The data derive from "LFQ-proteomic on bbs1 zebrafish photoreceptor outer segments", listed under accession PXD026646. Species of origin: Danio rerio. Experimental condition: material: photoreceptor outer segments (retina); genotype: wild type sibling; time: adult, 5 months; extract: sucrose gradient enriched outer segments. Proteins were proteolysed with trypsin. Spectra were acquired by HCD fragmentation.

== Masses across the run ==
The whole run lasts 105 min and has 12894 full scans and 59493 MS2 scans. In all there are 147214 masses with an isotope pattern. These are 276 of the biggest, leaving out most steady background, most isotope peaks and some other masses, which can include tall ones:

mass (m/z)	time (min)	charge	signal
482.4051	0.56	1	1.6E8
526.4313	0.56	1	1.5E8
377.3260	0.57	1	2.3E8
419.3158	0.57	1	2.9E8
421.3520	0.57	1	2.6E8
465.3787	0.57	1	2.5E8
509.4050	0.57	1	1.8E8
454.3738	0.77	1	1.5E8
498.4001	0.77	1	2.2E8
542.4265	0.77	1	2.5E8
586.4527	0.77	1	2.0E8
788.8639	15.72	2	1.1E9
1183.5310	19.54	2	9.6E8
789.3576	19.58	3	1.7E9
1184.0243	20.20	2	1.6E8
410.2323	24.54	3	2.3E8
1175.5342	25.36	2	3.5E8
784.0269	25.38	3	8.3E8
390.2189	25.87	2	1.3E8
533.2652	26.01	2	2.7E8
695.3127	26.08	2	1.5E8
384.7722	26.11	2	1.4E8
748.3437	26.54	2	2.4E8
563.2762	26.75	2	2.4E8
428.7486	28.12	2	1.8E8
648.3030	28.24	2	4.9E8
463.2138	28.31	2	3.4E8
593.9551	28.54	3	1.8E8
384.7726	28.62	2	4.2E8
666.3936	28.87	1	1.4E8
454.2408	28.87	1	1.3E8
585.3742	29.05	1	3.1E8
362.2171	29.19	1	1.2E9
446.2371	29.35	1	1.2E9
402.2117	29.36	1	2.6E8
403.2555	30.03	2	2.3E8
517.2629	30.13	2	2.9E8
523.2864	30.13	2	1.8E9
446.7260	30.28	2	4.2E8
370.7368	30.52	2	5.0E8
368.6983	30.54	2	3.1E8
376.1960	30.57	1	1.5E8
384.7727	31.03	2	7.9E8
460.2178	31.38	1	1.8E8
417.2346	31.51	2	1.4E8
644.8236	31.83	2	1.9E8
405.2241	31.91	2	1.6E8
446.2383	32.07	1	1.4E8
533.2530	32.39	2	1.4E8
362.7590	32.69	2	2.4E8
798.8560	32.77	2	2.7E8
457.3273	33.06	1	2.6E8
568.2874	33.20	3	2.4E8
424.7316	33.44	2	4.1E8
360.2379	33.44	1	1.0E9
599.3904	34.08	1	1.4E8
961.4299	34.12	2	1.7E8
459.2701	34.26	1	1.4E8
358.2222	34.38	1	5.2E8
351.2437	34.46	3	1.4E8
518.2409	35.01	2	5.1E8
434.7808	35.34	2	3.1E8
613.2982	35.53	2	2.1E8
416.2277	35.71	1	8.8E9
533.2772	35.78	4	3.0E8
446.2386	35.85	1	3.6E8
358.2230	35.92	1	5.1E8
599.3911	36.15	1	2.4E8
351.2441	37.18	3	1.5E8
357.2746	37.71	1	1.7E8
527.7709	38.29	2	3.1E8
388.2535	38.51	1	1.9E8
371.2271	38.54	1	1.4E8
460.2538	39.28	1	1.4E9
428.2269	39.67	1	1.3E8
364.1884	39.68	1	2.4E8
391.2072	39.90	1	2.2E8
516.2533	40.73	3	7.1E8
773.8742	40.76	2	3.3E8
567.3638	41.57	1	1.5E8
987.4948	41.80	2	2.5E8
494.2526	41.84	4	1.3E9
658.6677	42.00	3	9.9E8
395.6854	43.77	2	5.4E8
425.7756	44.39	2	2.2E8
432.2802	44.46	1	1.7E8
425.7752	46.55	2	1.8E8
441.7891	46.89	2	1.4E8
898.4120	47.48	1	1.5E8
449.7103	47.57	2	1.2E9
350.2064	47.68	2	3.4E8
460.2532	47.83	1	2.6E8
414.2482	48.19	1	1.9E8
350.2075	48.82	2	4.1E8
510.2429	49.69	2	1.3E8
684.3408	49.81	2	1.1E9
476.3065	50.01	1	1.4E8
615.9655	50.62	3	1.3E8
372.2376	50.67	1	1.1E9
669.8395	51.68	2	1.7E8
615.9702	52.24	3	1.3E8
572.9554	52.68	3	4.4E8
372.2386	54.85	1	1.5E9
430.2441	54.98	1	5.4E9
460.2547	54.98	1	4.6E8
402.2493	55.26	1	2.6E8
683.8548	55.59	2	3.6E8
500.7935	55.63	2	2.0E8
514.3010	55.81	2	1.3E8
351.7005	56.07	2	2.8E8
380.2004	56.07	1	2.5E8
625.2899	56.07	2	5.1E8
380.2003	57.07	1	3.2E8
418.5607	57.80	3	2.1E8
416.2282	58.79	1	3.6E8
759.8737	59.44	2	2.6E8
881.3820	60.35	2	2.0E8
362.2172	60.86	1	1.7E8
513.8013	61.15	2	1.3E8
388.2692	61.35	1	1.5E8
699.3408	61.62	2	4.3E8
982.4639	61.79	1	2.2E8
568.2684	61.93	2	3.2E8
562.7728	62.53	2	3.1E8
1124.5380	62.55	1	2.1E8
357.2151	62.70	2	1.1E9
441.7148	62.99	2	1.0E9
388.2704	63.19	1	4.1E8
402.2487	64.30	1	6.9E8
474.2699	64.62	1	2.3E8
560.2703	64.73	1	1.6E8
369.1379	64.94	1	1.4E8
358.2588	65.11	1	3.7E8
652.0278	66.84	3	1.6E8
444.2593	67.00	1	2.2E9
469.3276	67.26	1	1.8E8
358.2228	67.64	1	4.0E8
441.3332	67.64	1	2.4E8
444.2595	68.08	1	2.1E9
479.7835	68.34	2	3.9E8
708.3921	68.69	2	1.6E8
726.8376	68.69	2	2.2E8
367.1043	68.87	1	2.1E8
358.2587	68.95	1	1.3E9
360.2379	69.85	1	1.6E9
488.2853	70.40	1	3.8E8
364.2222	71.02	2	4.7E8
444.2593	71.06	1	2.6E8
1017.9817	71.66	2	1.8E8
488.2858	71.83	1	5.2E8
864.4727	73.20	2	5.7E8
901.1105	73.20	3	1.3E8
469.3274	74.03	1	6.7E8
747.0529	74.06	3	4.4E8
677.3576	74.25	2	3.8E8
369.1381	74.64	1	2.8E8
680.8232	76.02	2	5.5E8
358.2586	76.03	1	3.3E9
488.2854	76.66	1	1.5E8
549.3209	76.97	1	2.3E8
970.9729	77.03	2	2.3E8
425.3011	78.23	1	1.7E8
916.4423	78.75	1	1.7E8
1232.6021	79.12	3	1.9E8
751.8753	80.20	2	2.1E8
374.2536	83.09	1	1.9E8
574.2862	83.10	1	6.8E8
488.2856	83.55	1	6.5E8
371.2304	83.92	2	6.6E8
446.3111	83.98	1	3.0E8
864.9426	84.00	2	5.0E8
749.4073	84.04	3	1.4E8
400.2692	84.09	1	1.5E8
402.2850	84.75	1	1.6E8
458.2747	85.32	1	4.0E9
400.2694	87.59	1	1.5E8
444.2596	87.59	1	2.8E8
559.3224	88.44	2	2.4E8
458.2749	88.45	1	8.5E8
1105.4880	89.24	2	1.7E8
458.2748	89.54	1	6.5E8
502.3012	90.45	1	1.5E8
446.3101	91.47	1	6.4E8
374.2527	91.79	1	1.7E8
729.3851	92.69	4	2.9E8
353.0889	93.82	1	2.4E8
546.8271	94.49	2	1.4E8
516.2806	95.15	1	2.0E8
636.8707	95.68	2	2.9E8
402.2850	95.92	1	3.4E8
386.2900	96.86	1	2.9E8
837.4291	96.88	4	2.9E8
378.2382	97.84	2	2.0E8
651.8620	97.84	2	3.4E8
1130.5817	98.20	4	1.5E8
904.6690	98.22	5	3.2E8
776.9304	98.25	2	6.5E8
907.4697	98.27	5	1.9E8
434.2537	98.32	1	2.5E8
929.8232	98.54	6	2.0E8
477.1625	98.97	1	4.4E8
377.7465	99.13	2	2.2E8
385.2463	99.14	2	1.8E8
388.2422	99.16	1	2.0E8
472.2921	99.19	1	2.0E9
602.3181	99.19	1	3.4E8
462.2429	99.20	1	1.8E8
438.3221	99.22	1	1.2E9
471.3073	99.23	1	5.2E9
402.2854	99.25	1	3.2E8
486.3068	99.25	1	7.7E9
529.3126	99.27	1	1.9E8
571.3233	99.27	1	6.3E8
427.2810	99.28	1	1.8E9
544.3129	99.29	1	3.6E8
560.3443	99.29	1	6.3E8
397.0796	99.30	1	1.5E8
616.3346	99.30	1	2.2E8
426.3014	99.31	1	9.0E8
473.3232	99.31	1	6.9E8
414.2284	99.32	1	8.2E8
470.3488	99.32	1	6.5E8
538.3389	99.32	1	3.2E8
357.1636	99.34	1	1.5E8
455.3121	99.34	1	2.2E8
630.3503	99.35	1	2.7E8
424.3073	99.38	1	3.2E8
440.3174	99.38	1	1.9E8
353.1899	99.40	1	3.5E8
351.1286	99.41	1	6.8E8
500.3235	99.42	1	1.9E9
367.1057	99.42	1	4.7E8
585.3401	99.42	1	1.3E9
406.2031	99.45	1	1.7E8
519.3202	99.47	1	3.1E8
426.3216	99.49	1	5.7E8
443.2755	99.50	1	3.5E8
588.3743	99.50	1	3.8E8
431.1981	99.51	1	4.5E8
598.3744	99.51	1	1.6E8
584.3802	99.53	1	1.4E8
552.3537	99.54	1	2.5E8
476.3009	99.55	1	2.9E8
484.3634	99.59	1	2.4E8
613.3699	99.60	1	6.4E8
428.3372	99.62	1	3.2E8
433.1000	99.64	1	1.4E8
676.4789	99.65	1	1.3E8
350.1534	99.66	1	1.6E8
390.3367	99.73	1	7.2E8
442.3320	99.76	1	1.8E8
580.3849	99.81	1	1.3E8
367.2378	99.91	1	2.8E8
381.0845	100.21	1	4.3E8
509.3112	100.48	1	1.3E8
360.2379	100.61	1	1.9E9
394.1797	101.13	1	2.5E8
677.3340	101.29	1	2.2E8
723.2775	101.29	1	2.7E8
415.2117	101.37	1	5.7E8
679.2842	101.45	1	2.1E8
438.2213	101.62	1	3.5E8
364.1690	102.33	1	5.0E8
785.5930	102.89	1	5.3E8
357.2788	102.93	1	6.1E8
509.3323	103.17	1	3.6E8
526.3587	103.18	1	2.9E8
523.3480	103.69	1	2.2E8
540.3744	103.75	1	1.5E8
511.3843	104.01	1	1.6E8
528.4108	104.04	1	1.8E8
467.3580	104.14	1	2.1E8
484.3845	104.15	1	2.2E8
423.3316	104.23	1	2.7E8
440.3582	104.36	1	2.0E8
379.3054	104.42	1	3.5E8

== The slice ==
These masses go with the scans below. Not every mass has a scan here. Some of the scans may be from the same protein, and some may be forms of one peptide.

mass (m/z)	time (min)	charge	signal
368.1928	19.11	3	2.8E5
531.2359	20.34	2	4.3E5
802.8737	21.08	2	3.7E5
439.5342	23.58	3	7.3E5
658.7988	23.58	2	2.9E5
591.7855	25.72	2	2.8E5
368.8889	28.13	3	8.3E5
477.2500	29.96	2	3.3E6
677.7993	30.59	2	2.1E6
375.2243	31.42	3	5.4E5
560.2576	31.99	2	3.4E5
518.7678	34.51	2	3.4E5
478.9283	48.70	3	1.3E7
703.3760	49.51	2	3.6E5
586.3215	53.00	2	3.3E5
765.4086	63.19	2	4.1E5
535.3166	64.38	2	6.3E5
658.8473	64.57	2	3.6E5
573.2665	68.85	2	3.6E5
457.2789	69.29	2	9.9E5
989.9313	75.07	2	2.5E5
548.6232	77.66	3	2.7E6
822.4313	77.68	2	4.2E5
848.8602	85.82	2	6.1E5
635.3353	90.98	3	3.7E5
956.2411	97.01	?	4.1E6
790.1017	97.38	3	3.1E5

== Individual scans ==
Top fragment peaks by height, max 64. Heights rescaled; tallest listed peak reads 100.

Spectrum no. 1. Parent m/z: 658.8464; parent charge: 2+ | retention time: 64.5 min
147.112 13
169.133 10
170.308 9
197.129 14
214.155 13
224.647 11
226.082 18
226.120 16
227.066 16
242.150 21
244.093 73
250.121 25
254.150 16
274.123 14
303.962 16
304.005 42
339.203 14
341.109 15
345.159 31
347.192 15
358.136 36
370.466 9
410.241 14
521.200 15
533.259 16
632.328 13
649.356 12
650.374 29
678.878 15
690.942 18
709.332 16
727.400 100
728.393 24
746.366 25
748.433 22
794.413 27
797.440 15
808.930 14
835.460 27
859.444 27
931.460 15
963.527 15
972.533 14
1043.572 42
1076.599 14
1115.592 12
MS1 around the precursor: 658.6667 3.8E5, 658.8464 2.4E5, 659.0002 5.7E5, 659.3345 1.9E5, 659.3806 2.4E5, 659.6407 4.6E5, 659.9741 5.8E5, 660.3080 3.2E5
What each peak is: 147.112 is y1 +K, 347.192 is y3 +AE, 533.259 is y5 +GE, 632.328 is y6 +V, 746.366 is y7 +N, 859.444 is y8 +L, 972.533 is y9 +L, 1043.572 is y10 +A, 274.123 is b2 +LC(+57.02), 345.159 is b3 +A
Assignment: LC(+57.02)ALLNVGEAEK
P(correct): 99%
Likely interfering peptide: DQNYPGAIAIHHPNVAEK, 3+, precursor 658.67. Ions: 244.093 is b2, 358.136 is b3, 521.200 is b4, 794.413 is y7, 1115.592 is y10

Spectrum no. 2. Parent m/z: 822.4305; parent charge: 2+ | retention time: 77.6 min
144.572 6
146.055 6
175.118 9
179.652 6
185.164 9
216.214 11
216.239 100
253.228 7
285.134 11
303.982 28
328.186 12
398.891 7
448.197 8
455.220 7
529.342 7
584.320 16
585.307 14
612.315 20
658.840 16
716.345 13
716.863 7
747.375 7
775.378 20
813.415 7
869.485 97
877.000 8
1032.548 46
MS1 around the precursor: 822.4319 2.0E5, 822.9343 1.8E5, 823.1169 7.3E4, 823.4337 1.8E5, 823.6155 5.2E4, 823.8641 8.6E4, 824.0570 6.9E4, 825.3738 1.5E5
What each peak is: 175.118 is y1 +R, 529.342 is y4 +LLQ, 869.485 is y7 +PNE, 1032.548 is y8 +Y, 585.307 is y9 2+ +H, 658.840 is y10 2+ +F, 328.186 is b3 +VID, 612.315 is b5 +FH, 775.378 is b6 +Y, 185.164 is a2, 584.320 is a5, 285.134 is int FH, 448.197 is int FHY
Assignment: VIDFHYPNELLQR
P(correct): 99%

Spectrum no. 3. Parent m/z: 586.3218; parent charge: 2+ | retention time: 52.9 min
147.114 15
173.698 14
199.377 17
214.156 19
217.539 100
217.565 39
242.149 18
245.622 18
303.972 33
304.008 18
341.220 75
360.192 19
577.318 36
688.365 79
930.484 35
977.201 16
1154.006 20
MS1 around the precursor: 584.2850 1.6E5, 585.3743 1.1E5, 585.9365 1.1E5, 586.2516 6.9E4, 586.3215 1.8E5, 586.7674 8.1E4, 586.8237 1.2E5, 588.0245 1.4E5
What each peak is: 147.114 is y1 +K, 341.220 is y3 +PP, 688.365 is y6 +PYS, 930.484 is y8 +LE, 242.149 is b2 +QL, 214.156 is a2, 577.318 is parent-H2O 2+
Assignment: QLLEPYSPPK
P(correct): 70%
Close rivals: something unlisted (prob. 30%)

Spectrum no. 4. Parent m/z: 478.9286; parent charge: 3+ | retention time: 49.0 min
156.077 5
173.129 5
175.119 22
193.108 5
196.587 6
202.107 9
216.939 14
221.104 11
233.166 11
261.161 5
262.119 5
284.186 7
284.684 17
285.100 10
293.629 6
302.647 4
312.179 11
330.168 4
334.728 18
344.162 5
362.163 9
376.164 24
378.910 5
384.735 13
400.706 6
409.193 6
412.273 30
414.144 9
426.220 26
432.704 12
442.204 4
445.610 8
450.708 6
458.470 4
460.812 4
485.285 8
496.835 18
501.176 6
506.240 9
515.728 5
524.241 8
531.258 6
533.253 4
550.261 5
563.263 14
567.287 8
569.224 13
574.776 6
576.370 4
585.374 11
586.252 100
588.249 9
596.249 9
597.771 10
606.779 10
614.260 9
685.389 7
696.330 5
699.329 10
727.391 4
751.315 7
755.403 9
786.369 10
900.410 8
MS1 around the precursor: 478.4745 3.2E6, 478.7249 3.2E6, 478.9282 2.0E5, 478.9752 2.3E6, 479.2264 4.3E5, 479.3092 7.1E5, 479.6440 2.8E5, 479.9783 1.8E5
What each peak is: 175.119 is y1 +R, 312.179 is y2 +H, 426.220 is y3 +N, 409.193 is y3-NH3
Assignment: LHVMVESLVNHR isolated at M+1
P(correct): 25%
Close rivals: something unlisted (prob. 75%)

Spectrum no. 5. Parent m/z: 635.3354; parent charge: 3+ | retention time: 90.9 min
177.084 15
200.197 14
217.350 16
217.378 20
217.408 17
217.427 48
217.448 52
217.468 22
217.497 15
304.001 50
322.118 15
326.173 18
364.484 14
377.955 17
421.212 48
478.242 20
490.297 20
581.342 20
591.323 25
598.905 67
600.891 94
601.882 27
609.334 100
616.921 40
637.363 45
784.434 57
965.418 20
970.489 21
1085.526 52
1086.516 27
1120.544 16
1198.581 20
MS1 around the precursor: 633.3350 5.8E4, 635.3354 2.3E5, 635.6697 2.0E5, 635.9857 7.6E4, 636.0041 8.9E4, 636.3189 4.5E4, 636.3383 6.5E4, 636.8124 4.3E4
What each peak is: 490.297 is y4, 637.363 is y5 +F, 784.434 is y6 +F, 970.489 is y8 +GE, 1085.526 is y9 +D, 609.334 is b6, 1120.544 is b11, 478.242 is b5-H2O, 591.323 is b6-H2O, 581.342 is a6, 326.173 is int PID
Assignment: IHGSTIPIDGEFFTLTR
P(correct): 90%

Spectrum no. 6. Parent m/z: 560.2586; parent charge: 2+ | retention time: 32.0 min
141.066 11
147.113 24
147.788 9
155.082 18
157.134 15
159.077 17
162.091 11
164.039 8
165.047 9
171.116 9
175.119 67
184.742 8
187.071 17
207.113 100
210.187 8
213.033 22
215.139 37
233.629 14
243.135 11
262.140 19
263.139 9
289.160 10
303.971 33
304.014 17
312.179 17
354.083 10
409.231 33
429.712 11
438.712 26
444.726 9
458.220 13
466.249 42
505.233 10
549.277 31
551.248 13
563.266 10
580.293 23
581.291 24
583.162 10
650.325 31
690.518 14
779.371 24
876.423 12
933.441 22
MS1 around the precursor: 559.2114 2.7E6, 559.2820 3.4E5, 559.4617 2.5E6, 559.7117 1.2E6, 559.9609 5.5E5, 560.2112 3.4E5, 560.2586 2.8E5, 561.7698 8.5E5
What each peak is: 175.119 is y1 +R, 549.277 is y4 +SWT, 650.325 is y5 +T, 779.371 is y6 +E, 876.423 is y7 +P, 438.712 is y7 2+, 933.441 is y8 +G, 187.071 is b2 +GE, 429.712 is y7-H2O 2+, 458.220 is y8-H2O 2+, 159.077 is a2, 551.248 is parent-H2O 2+
Assignment: GEGPETSWTR
P(correct): 99%

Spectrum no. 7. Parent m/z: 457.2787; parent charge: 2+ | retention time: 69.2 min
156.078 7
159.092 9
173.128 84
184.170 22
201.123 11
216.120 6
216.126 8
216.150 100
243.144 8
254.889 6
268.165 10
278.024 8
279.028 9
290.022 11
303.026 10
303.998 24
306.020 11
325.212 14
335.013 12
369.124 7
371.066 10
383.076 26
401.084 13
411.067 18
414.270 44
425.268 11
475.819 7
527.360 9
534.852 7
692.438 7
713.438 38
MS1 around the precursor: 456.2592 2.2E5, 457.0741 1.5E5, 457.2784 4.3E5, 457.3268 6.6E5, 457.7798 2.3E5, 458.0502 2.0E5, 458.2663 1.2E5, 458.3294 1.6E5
What each peak is: 414.270 is y4, 527.360 is y5 +L, 713.438 is y6 +W, 201.123 is b2 +TV, 173.128 is a2, 268.165 is int PAV, 159.092 is Imm-W
Assignment: TVWLPAVK
P(correct): 90%

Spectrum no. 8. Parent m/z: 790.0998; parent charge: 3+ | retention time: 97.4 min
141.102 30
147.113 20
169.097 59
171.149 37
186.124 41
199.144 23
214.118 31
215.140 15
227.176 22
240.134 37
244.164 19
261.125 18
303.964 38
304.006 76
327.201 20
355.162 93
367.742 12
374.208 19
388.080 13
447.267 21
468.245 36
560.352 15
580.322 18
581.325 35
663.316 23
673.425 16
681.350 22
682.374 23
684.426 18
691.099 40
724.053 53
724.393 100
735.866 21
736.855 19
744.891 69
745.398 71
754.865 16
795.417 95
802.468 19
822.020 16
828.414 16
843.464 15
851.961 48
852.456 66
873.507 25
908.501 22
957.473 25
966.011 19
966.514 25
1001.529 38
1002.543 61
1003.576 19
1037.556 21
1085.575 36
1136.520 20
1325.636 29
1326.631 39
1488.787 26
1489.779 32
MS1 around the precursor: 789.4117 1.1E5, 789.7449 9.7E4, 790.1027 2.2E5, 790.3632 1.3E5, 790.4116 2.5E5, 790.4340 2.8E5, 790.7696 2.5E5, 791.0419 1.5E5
What each peak is: 147.113 is y1 +K, 447.267 is y4 +SGR, 560.352 is y5 +L, 673.425 is y6 +L, 802.468 is y7 +E, 873.507 is y8 +A, 1002.543 is y9 +E, 1488.787 is y13, 744.891 is y13 2+, 795.417 is y14 2+ +T, 851.961 is y15 2+ +I, 908.501 is y16 2+ +I, 966.011 is y17 2+ +D, 1001.529 is y18 2+ +A, 1085.575 is y20 2+ +PA, 724.053 is y20 3+, 199.144 is b2 +VV, 171.149 is a2, 240.134 is int PAA, 355.162 is int PAAD, 468.245 is int PAADI, 581.325 is int PAADII, 724.393 is y20 3+ M+1, 745.398 is y13 2+ M+1, 852.456 is y15 2+ M+1, 966.514 is y17 2+ M+1, 1489.779 is y13 M+1
Assignment: VVPAADIITPNQFEAELLSGRK
P(correct): 99%

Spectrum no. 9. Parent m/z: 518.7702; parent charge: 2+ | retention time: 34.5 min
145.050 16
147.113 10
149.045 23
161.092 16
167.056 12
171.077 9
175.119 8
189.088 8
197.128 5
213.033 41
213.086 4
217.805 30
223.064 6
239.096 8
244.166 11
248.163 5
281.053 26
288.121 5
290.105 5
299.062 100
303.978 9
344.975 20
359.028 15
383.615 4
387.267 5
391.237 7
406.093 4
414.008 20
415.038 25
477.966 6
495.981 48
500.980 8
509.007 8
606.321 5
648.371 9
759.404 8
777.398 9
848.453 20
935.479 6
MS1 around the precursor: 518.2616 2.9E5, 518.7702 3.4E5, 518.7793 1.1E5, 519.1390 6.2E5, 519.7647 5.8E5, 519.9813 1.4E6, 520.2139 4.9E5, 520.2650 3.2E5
What each peak is: 147.113 is y1 +K, 244.166 is y2 +P, 391.237 is y3 +F, 648.371 is y6 +TGV, 848.453 is y8 +AE, 935.479 is y9 +S, 189.088 is b2 +TS, 759.404 is y7-H2O, 171.077 is b2-H2O, 161.092 is a2
Assignment: TSAETGVFPK
P(correct): 99%

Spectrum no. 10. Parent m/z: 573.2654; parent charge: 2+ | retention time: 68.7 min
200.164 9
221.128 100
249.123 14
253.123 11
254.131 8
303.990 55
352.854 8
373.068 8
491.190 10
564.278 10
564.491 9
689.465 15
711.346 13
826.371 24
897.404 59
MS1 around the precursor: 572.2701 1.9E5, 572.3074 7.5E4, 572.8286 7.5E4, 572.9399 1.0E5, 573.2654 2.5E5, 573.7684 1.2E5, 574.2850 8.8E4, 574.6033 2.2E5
What each peak is: 564.278 is y5, 711.346 is y6 +F, 826.371 is y7 +D, 897.404 is y8 +A, 249.123 is b2 +TF, 221.128 is a2
Assignment: TFADFSGSWK
P(correct): 90%

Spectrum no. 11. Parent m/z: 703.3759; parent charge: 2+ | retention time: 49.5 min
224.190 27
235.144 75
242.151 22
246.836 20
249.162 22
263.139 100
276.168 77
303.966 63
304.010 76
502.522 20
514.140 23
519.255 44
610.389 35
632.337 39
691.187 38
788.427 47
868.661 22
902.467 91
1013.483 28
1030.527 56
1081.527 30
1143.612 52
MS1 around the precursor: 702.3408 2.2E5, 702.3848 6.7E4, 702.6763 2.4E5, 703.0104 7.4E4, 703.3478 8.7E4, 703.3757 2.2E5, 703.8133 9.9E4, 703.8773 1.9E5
What each peak is: 276.168 is y2 +TR, 519.255 is y4 +QD, 632.337 is y5 +I, 788.427 is y7 +GV, 902.467 is y8 +N, 1030.527 is y9 +Q, 1143.612 is y10 +L, 263.139 is b2 +VY, 235.144 is a2, 242.151 is int LQ
Assignment: VYLQNGVIQDTR
P(correct): 99%

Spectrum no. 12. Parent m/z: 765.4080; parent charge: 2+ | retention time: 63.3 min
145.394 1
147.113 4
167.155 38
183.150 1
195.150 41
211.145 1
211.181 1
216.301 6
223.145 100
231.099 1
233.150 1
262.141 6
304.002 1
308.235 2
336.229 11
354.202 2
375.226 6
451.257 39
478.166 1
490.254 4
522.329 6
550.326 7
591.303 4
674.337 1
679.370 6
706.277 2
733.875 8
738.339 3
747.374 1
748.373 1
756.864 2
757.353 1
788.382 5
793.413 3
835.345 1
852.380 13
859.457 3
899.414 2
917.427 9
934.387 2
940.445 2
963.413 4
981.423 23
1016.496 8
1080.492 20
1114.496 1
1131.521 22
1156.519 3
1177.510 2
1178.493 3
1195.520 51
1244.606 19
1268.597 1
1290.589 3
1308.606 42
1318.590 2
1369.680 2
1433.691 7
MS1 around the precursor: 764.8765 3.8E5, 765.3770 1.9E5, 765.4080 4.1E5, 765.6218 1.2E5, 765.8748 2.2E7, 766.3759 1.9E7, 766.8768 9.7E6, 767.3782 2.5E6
What each peak is: 147.113 is y1 +K, 859.457 is y9, 231.099 is b2 +TE
Assignment: TEVDLIGATTPEGVK
P(correct): 50%
Close rivals: SSHRRIMSESVLK (prob. 5%); something unlisted (prob. 45%)

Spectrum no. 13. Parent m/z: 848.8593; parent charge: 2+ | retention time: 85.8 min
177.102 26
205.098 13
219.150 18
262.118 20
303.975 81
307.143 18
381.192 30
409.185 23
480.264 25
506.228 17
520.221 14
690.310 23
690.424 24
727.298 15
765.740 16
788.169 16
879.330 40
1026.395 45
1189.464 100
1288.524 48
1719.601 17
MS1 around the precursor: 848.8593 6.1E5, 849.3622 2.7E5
What each peak is: 879.330 is y8, 1026.395 is y9 +F, 1189.464 is y10 +Y, 1288.524 is y11 +V, 205.098 is b2 +GF, 262.118 is b3 +G, 409.185 is b4 +F, 177.102 is a2, 381.192 is a4
Assignment: GFGFVYFDDNDSADK
P(correct): 90%

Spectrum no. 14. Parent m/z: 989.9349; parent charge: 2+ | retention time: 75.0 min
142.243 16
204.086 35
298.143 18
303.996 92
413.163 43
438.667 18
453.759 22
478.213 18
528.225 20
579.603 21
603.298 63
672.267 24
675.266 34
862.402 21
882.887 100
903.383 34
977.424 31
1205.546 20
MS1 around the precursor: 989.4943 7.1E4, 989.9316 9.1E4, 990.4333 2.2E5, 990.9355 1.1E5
What each peak is: 603.298 is y5, 862.402 is y8 +MGA, 977.424 is y9 +D, 1205.546 is y11 +DI, 882.887 is y16 2+, 298.143 is int PAE, 675.266 is int PAEDFD
Assignment: DVPAEDFDIDMGAPETEK
P(correct): 90%

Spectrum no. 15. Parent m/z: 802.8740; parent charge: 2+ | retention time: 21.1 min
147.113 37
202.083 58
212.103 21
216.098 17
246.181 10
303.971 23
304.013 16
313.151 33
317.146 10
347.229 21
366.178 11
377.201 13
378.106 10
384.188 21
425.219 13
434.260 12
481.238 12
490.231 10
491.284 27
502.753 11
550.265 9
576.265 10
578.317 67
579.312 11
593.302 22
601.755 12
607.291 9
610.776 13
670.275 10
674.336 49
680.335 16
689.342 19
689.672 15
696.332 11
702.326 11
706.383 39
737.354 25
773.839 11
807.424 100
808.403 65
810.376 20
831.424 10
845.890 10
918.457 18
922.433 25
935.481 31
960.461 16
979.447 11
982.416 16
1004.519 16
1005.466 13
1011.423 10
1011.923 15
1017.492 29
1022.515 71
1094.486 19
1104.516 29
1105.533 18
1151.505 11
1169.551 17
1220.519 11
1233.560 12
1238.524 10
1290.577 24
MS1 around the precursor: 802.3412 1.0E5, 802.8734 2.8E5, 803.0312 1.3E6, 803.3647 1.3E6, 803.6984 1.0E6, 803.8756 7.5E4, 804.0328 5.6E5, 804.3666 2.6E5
What each peak is: 147.113 is y1 +K, 377.201 is y3 +TE, 674.336 is y6 +PAE, 960.461 is y9 +GTQ, 1017.492 is y10 +G, 1104.516 is y11 +S, 1233.560 is y12 +E, 1290.577 is y13 +G, 702.326 is y14 2+ +L, 202.083 is b2 +SN, 1011.423 is b11-NH3, 216.098 is int GGT, 384.188 is int GTQP
Assignment: SNLGESGGTQPAETEK
P(correct): 99%

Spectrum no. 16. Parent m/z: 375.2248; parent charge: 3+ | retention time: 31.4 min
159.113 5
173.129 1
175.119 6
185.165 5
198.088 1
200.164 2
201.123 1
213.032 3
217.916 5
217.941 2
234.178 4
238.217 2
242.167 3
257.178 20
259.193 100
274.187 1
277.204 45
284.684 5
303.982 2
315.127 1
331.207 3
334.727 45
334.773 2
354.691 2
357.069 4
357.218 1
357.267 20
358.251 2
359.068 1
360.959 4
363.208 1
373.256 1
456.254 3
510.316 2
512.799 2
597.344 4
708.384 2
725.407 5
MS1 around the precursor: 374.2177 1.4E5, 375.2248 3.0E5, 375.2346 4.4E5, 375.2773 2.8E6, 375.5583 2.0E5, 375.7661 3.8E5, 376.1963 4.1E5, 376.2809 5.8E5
What each peak is: 175.119 is y1 +R, 274.187 is y2 +V, 373.256 is y3 +V, 510.316 is y4 +H, 597.344 is y5 +S, 725.407 is y6 +Q, 363.208 is y6 2+, 456.254 is y8 2+ +SV, 512.799 is y9 2+ +L, 708.384 is y6-NH3, 354.691 is y6-NH3 2+, 185.165 is a2
Assignment: VLSVQSHVVR
P(correct): 90%

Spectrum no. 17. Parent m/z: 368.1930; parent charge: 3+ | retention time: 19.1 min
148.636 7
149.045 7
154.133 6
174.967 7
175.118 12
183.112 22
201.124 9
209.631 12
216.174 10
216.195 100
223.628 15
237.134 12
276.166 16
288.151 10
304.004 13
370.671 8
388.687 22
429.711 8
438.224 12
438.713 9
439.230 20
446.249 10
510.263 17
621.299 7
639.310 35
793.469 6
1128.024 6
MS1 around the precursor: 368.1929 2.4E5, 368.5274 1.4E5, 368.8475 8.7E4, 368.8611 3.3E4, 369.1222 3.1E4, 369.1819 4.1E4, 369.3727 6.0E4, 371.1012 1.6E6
What each peak is: 175.118 is y1 +R, 276.166 is y2 +T, 439.230 is y3 +Y, 510.263 is y4 +A, 639.310 is y5 +E, 388.687 is y6 2+ +H, 438.224 is y7 2+ +V, 621.299 is y5-H2O, 429.711 is y7-NH3 2+, 446.249 is b4-H2O, 223.628 is b4-H2O 2+, 288.151 is b5-H2O 2+, 237.134 is int VH
Assignment: QVVHEAYTR
P(correct): 99%

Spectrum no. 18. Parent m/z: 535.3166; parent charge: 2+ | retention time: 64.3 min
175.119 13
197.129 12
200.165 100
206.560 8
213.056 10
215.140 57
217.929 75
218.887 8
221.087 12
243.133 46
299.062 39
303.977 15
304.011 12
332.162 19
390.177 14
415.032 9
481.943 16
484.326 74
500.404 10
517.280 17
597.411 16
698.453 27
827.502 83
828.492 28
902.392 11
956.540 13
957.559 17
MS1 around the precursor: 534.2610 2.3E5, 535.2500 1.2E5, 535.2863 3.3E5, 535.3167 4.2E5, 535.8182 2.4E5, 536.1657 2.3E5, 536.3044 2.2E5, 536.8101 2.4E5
What each peak is: 175.119 is y1 +R, 484.326 is y4 +PVI, 597.411 is y5 +L, 698.453 is y6 +T, 827.502 is y7 +E, 956.540 is y8 +E, 243.133 is b2 +LE, 215.140 is a2, 197.129 is int PV
Assignment: LEETLPVIR
P(correct): 99%

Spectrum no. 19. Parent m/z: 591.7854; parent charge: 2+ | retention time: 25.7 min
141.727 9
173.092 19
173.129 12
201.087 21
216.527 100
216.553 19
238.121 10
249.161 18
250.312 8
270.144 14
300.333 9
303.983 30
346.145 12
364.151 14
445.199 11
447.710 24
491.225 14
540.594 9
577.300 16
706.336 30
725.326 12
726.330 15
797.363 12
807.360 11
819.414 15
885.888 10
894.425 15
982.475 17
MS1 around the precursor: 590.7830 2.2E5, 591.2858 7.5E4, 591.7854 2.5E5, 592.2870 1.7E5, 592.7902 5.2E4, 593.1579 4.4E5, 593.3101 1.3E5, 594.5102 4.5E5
What each peak is: 577.300 is y6, 706.336 is y7 +E, 819.414 is y8 +I, 982.475 is y9 +Y, 201.087 is b2 +AE, 364.151 is b3 +Y, 346.145 is b3-H2O, 173.092 is a2
Assignment: AEYIETASGNK
P(correct): 90%

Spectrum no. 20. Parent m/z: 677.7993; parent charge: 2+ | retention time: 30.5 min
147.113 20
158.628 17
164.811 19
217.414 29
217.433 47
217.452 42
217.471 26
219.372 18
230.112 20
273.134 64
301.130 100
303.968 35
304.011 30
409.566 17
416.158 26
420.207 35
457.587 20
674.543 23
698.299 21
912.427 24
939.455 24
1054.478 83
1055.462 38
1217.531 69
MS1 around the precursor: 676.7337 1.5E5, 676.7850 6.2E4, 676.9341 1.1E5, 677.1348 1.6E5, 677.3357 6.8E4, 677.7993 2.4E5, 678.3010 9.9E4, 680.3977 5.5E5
What each peak is: 147.113 is y1 +K, 420.207 is y4 +TGD, 698.299 is y6 +YD, 939.455 is y8 +LQ, 1054.478 is y9 +D, 1217.531 is y10 +Y, 301.130 is b2 +HY, 416.158 is b3 +D, 273.134 is a2
Assignment: HYDLQYDTGDK
P(correct): 99%

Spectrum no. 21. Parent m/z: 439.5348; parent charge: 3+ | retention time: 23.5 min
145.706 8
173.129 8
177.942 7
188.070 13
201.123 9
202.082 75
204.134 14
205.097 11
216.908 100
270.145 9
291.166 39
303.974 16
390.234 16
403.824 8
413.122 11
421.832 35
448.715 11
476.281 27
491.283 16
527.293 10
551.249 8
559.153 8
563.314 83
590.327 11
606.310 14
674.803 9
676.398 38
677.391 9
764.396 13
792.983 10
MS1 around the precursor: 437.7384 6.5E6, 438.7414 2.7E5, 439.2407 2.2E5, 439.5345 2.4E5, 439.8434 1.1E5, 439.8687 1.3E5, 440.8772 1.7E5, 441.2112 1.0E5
What each peak is: 204.134 is y2 +GK, 291.166 is y3 +S, 390.234 is y4 +V, 491.283 is y5 +T, 606.310 is y6 +D, 413.122 is b3 +DC(+57.02)H
Assignment: DC(+57.02)HLNADTVSGK
P(correct): 99%

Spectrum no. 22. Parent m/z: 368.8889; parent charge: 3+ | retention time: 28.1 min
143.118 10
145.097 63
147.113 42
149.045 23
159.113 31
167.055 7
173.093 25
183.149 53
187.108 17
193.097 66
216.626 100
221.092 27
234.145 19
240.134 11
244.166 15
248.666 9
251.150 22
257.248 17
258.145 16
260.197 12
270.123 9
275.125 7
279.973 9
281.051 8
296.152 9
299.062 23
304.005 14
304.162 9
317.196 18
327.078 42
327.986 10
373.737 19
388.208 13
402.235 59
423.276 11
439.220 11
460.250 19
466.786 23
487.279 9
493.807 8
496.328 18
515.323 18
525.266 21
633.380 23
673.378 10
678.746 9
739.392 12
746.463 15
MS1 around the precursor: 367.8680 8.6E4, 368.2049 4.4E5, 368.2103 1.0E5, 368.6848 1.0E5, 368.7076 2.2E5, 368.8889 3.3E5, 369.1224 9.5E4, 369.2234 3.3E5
What each peak is: 147.113 is y1 +K, 260.197 is y2 +I, 496.328 is y4 +HV, 248.666 is y4 2+, 633.380 is y5 +H, 317.196 is y5 2+, 746.463 is y6 +L, 373.737 is y6 2+, 423.276 is y7 2+ +V, 466.786 is y8 2+ +S, 173.093 is b2 +TA, 145.097 is a2, 240.134 is int ASV-H2O, 258.145 is int ASV, 388.208 is int LHH, 487.279 is int VLHH
Assignment: TASVLHHVIK
P(correct): 99%

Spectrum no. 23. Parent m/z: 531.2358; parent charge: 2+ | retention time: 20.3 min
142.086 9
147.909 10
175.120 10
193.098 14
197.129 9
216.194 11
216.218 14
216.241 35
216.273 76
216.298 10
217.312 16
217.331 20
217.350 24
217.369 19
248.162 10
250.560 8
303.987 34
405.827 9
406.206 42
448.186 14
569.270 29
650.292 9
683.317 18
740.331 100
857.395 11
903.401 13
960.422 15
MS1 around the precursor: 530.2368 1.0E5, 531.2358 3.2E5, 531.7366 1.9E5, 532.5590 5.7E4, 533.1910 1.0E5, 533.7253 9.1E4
What each peak is: 175.120 is y1 +R, 406.206 is y4 +SSG, 569.270 is y5 +Y, 683.317 is y6 +N, 740.331 is y7 +G, 903.401 is y8 +Y, 960.422 is y9 +G
Assignment: TGYGNYSSGR
P(correct): 99%

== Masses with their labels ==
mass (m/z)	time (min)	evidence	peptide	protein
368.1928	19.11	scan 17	QVVHEAYTR	Uncharacterized protein isoform X1 (A0AC58HZZ5)
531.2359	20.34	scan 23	TGYGNYSSGR	hnrnpa0l
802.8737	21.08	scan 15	SNLGESGGTQPAETEK	trarg1a
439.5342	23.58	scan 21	DC(+57.02)HLNADTVSGK	ap2b1
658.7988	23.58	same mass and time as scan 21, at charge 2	DC(+57.02)HLNADTVSGK	ap2b1
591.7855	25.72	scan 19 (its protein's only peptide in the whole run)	AEYIETASGNK	dctn5 (rests on one peptide)
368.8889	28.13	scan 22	TASVLHHVIK	pdxka
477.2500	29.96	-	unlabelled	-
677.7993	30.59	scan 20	HYDLQYDTGDK	gad2
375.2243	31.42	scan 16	VLSVQSHVVR	pdxka
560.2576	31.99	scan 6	GEGPETSWTR	crabp2b
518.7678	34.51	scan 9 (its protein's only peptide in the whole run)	TSAETGVFPK	gpr107 (rests on one peptide)
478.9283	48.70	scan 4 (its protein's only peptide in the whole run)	LHVMVESLVNHR isolated at M+1 (only a guess)	snx1a, if the peptide is right (rests on one peptide)
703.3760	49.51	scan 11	VYLQNGVIQDTR	Uncharacterized protein isoform X1 (A0AC58HZZ5)
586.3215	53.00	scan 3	QLLEPYSPPK (uncertain)	get3, if the peptide is right
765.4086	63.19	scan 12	TEVDLIGATTPEGVK (only a guess)	Uncharacterized protein isoform X1 (A0AC58HZZ5), if the peptide is right
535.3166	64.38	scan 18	LEETLPVIR	get3
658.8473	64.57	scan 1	LC(+57.02)ALLNVGEAEK	gad2
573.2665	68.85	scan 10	TFADFSGSWK	crabp2b
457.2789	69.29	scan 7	TVWLPAVK	ap2b1
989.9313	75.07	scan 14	DVPAEDFDIDMGAPETEK	pcp4a
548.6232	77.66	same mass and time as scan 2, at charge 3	VIDFHYPNELLQR	gad2
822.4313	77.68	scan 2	VIDFHYPNELLQR	gad2
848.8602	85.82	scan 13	GFGFVYFDDNDSADK	hnrnpa0l
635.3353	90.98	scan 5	IHGSTIPIDGEFFTLTR	aldh1a2
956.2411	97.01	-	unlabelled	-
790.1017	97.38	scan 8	VVPAADIITPNQFEAELLSGRK	pdxka

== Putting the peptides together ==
- Scans 1, 2 and 20: 3 peptides of Glutamate decarboxylase 2 (gad2, F1R9E8). These scans cover residues 44-55, 130-142 and 430-440 of its 583 residues.
- Scans 6 and 10: 2 peptides of Crabp2b protein (crabp2b, A4VCG2). These scans cover residues 8-17 and 111-120 of its 146 residues.
- Scans 7 and 21: 2 peptides of AP complex subunit beta (ap2b1, Q6NYJ9). These scans cover residues 726-733 and 870-881 of its 951 residues.
- Scans 8, 16 and 22: 3 peptides of Pyridoxal kinase (pdxka, A0A8M9QJU9). These scans cover residues 5-14, 134-155 and 252-261 of its 340 residues.
- Scans 11 and 17: 2 peptides of Uncharacterized protein isoform X1 (LOC100004582, A0AC58HZZ5). These scans cover residues 132-143 and 440-448 of its 605 residues. Scan 12 may belong here too.
- Scans 13 and 23: 2 peptides of Heterogeneous nuclear ribonucleoprotein A0,-like (hnrnpa0l, Q7ZU48). These scans cover residues 139-153 and 267-276 of its 302 residues.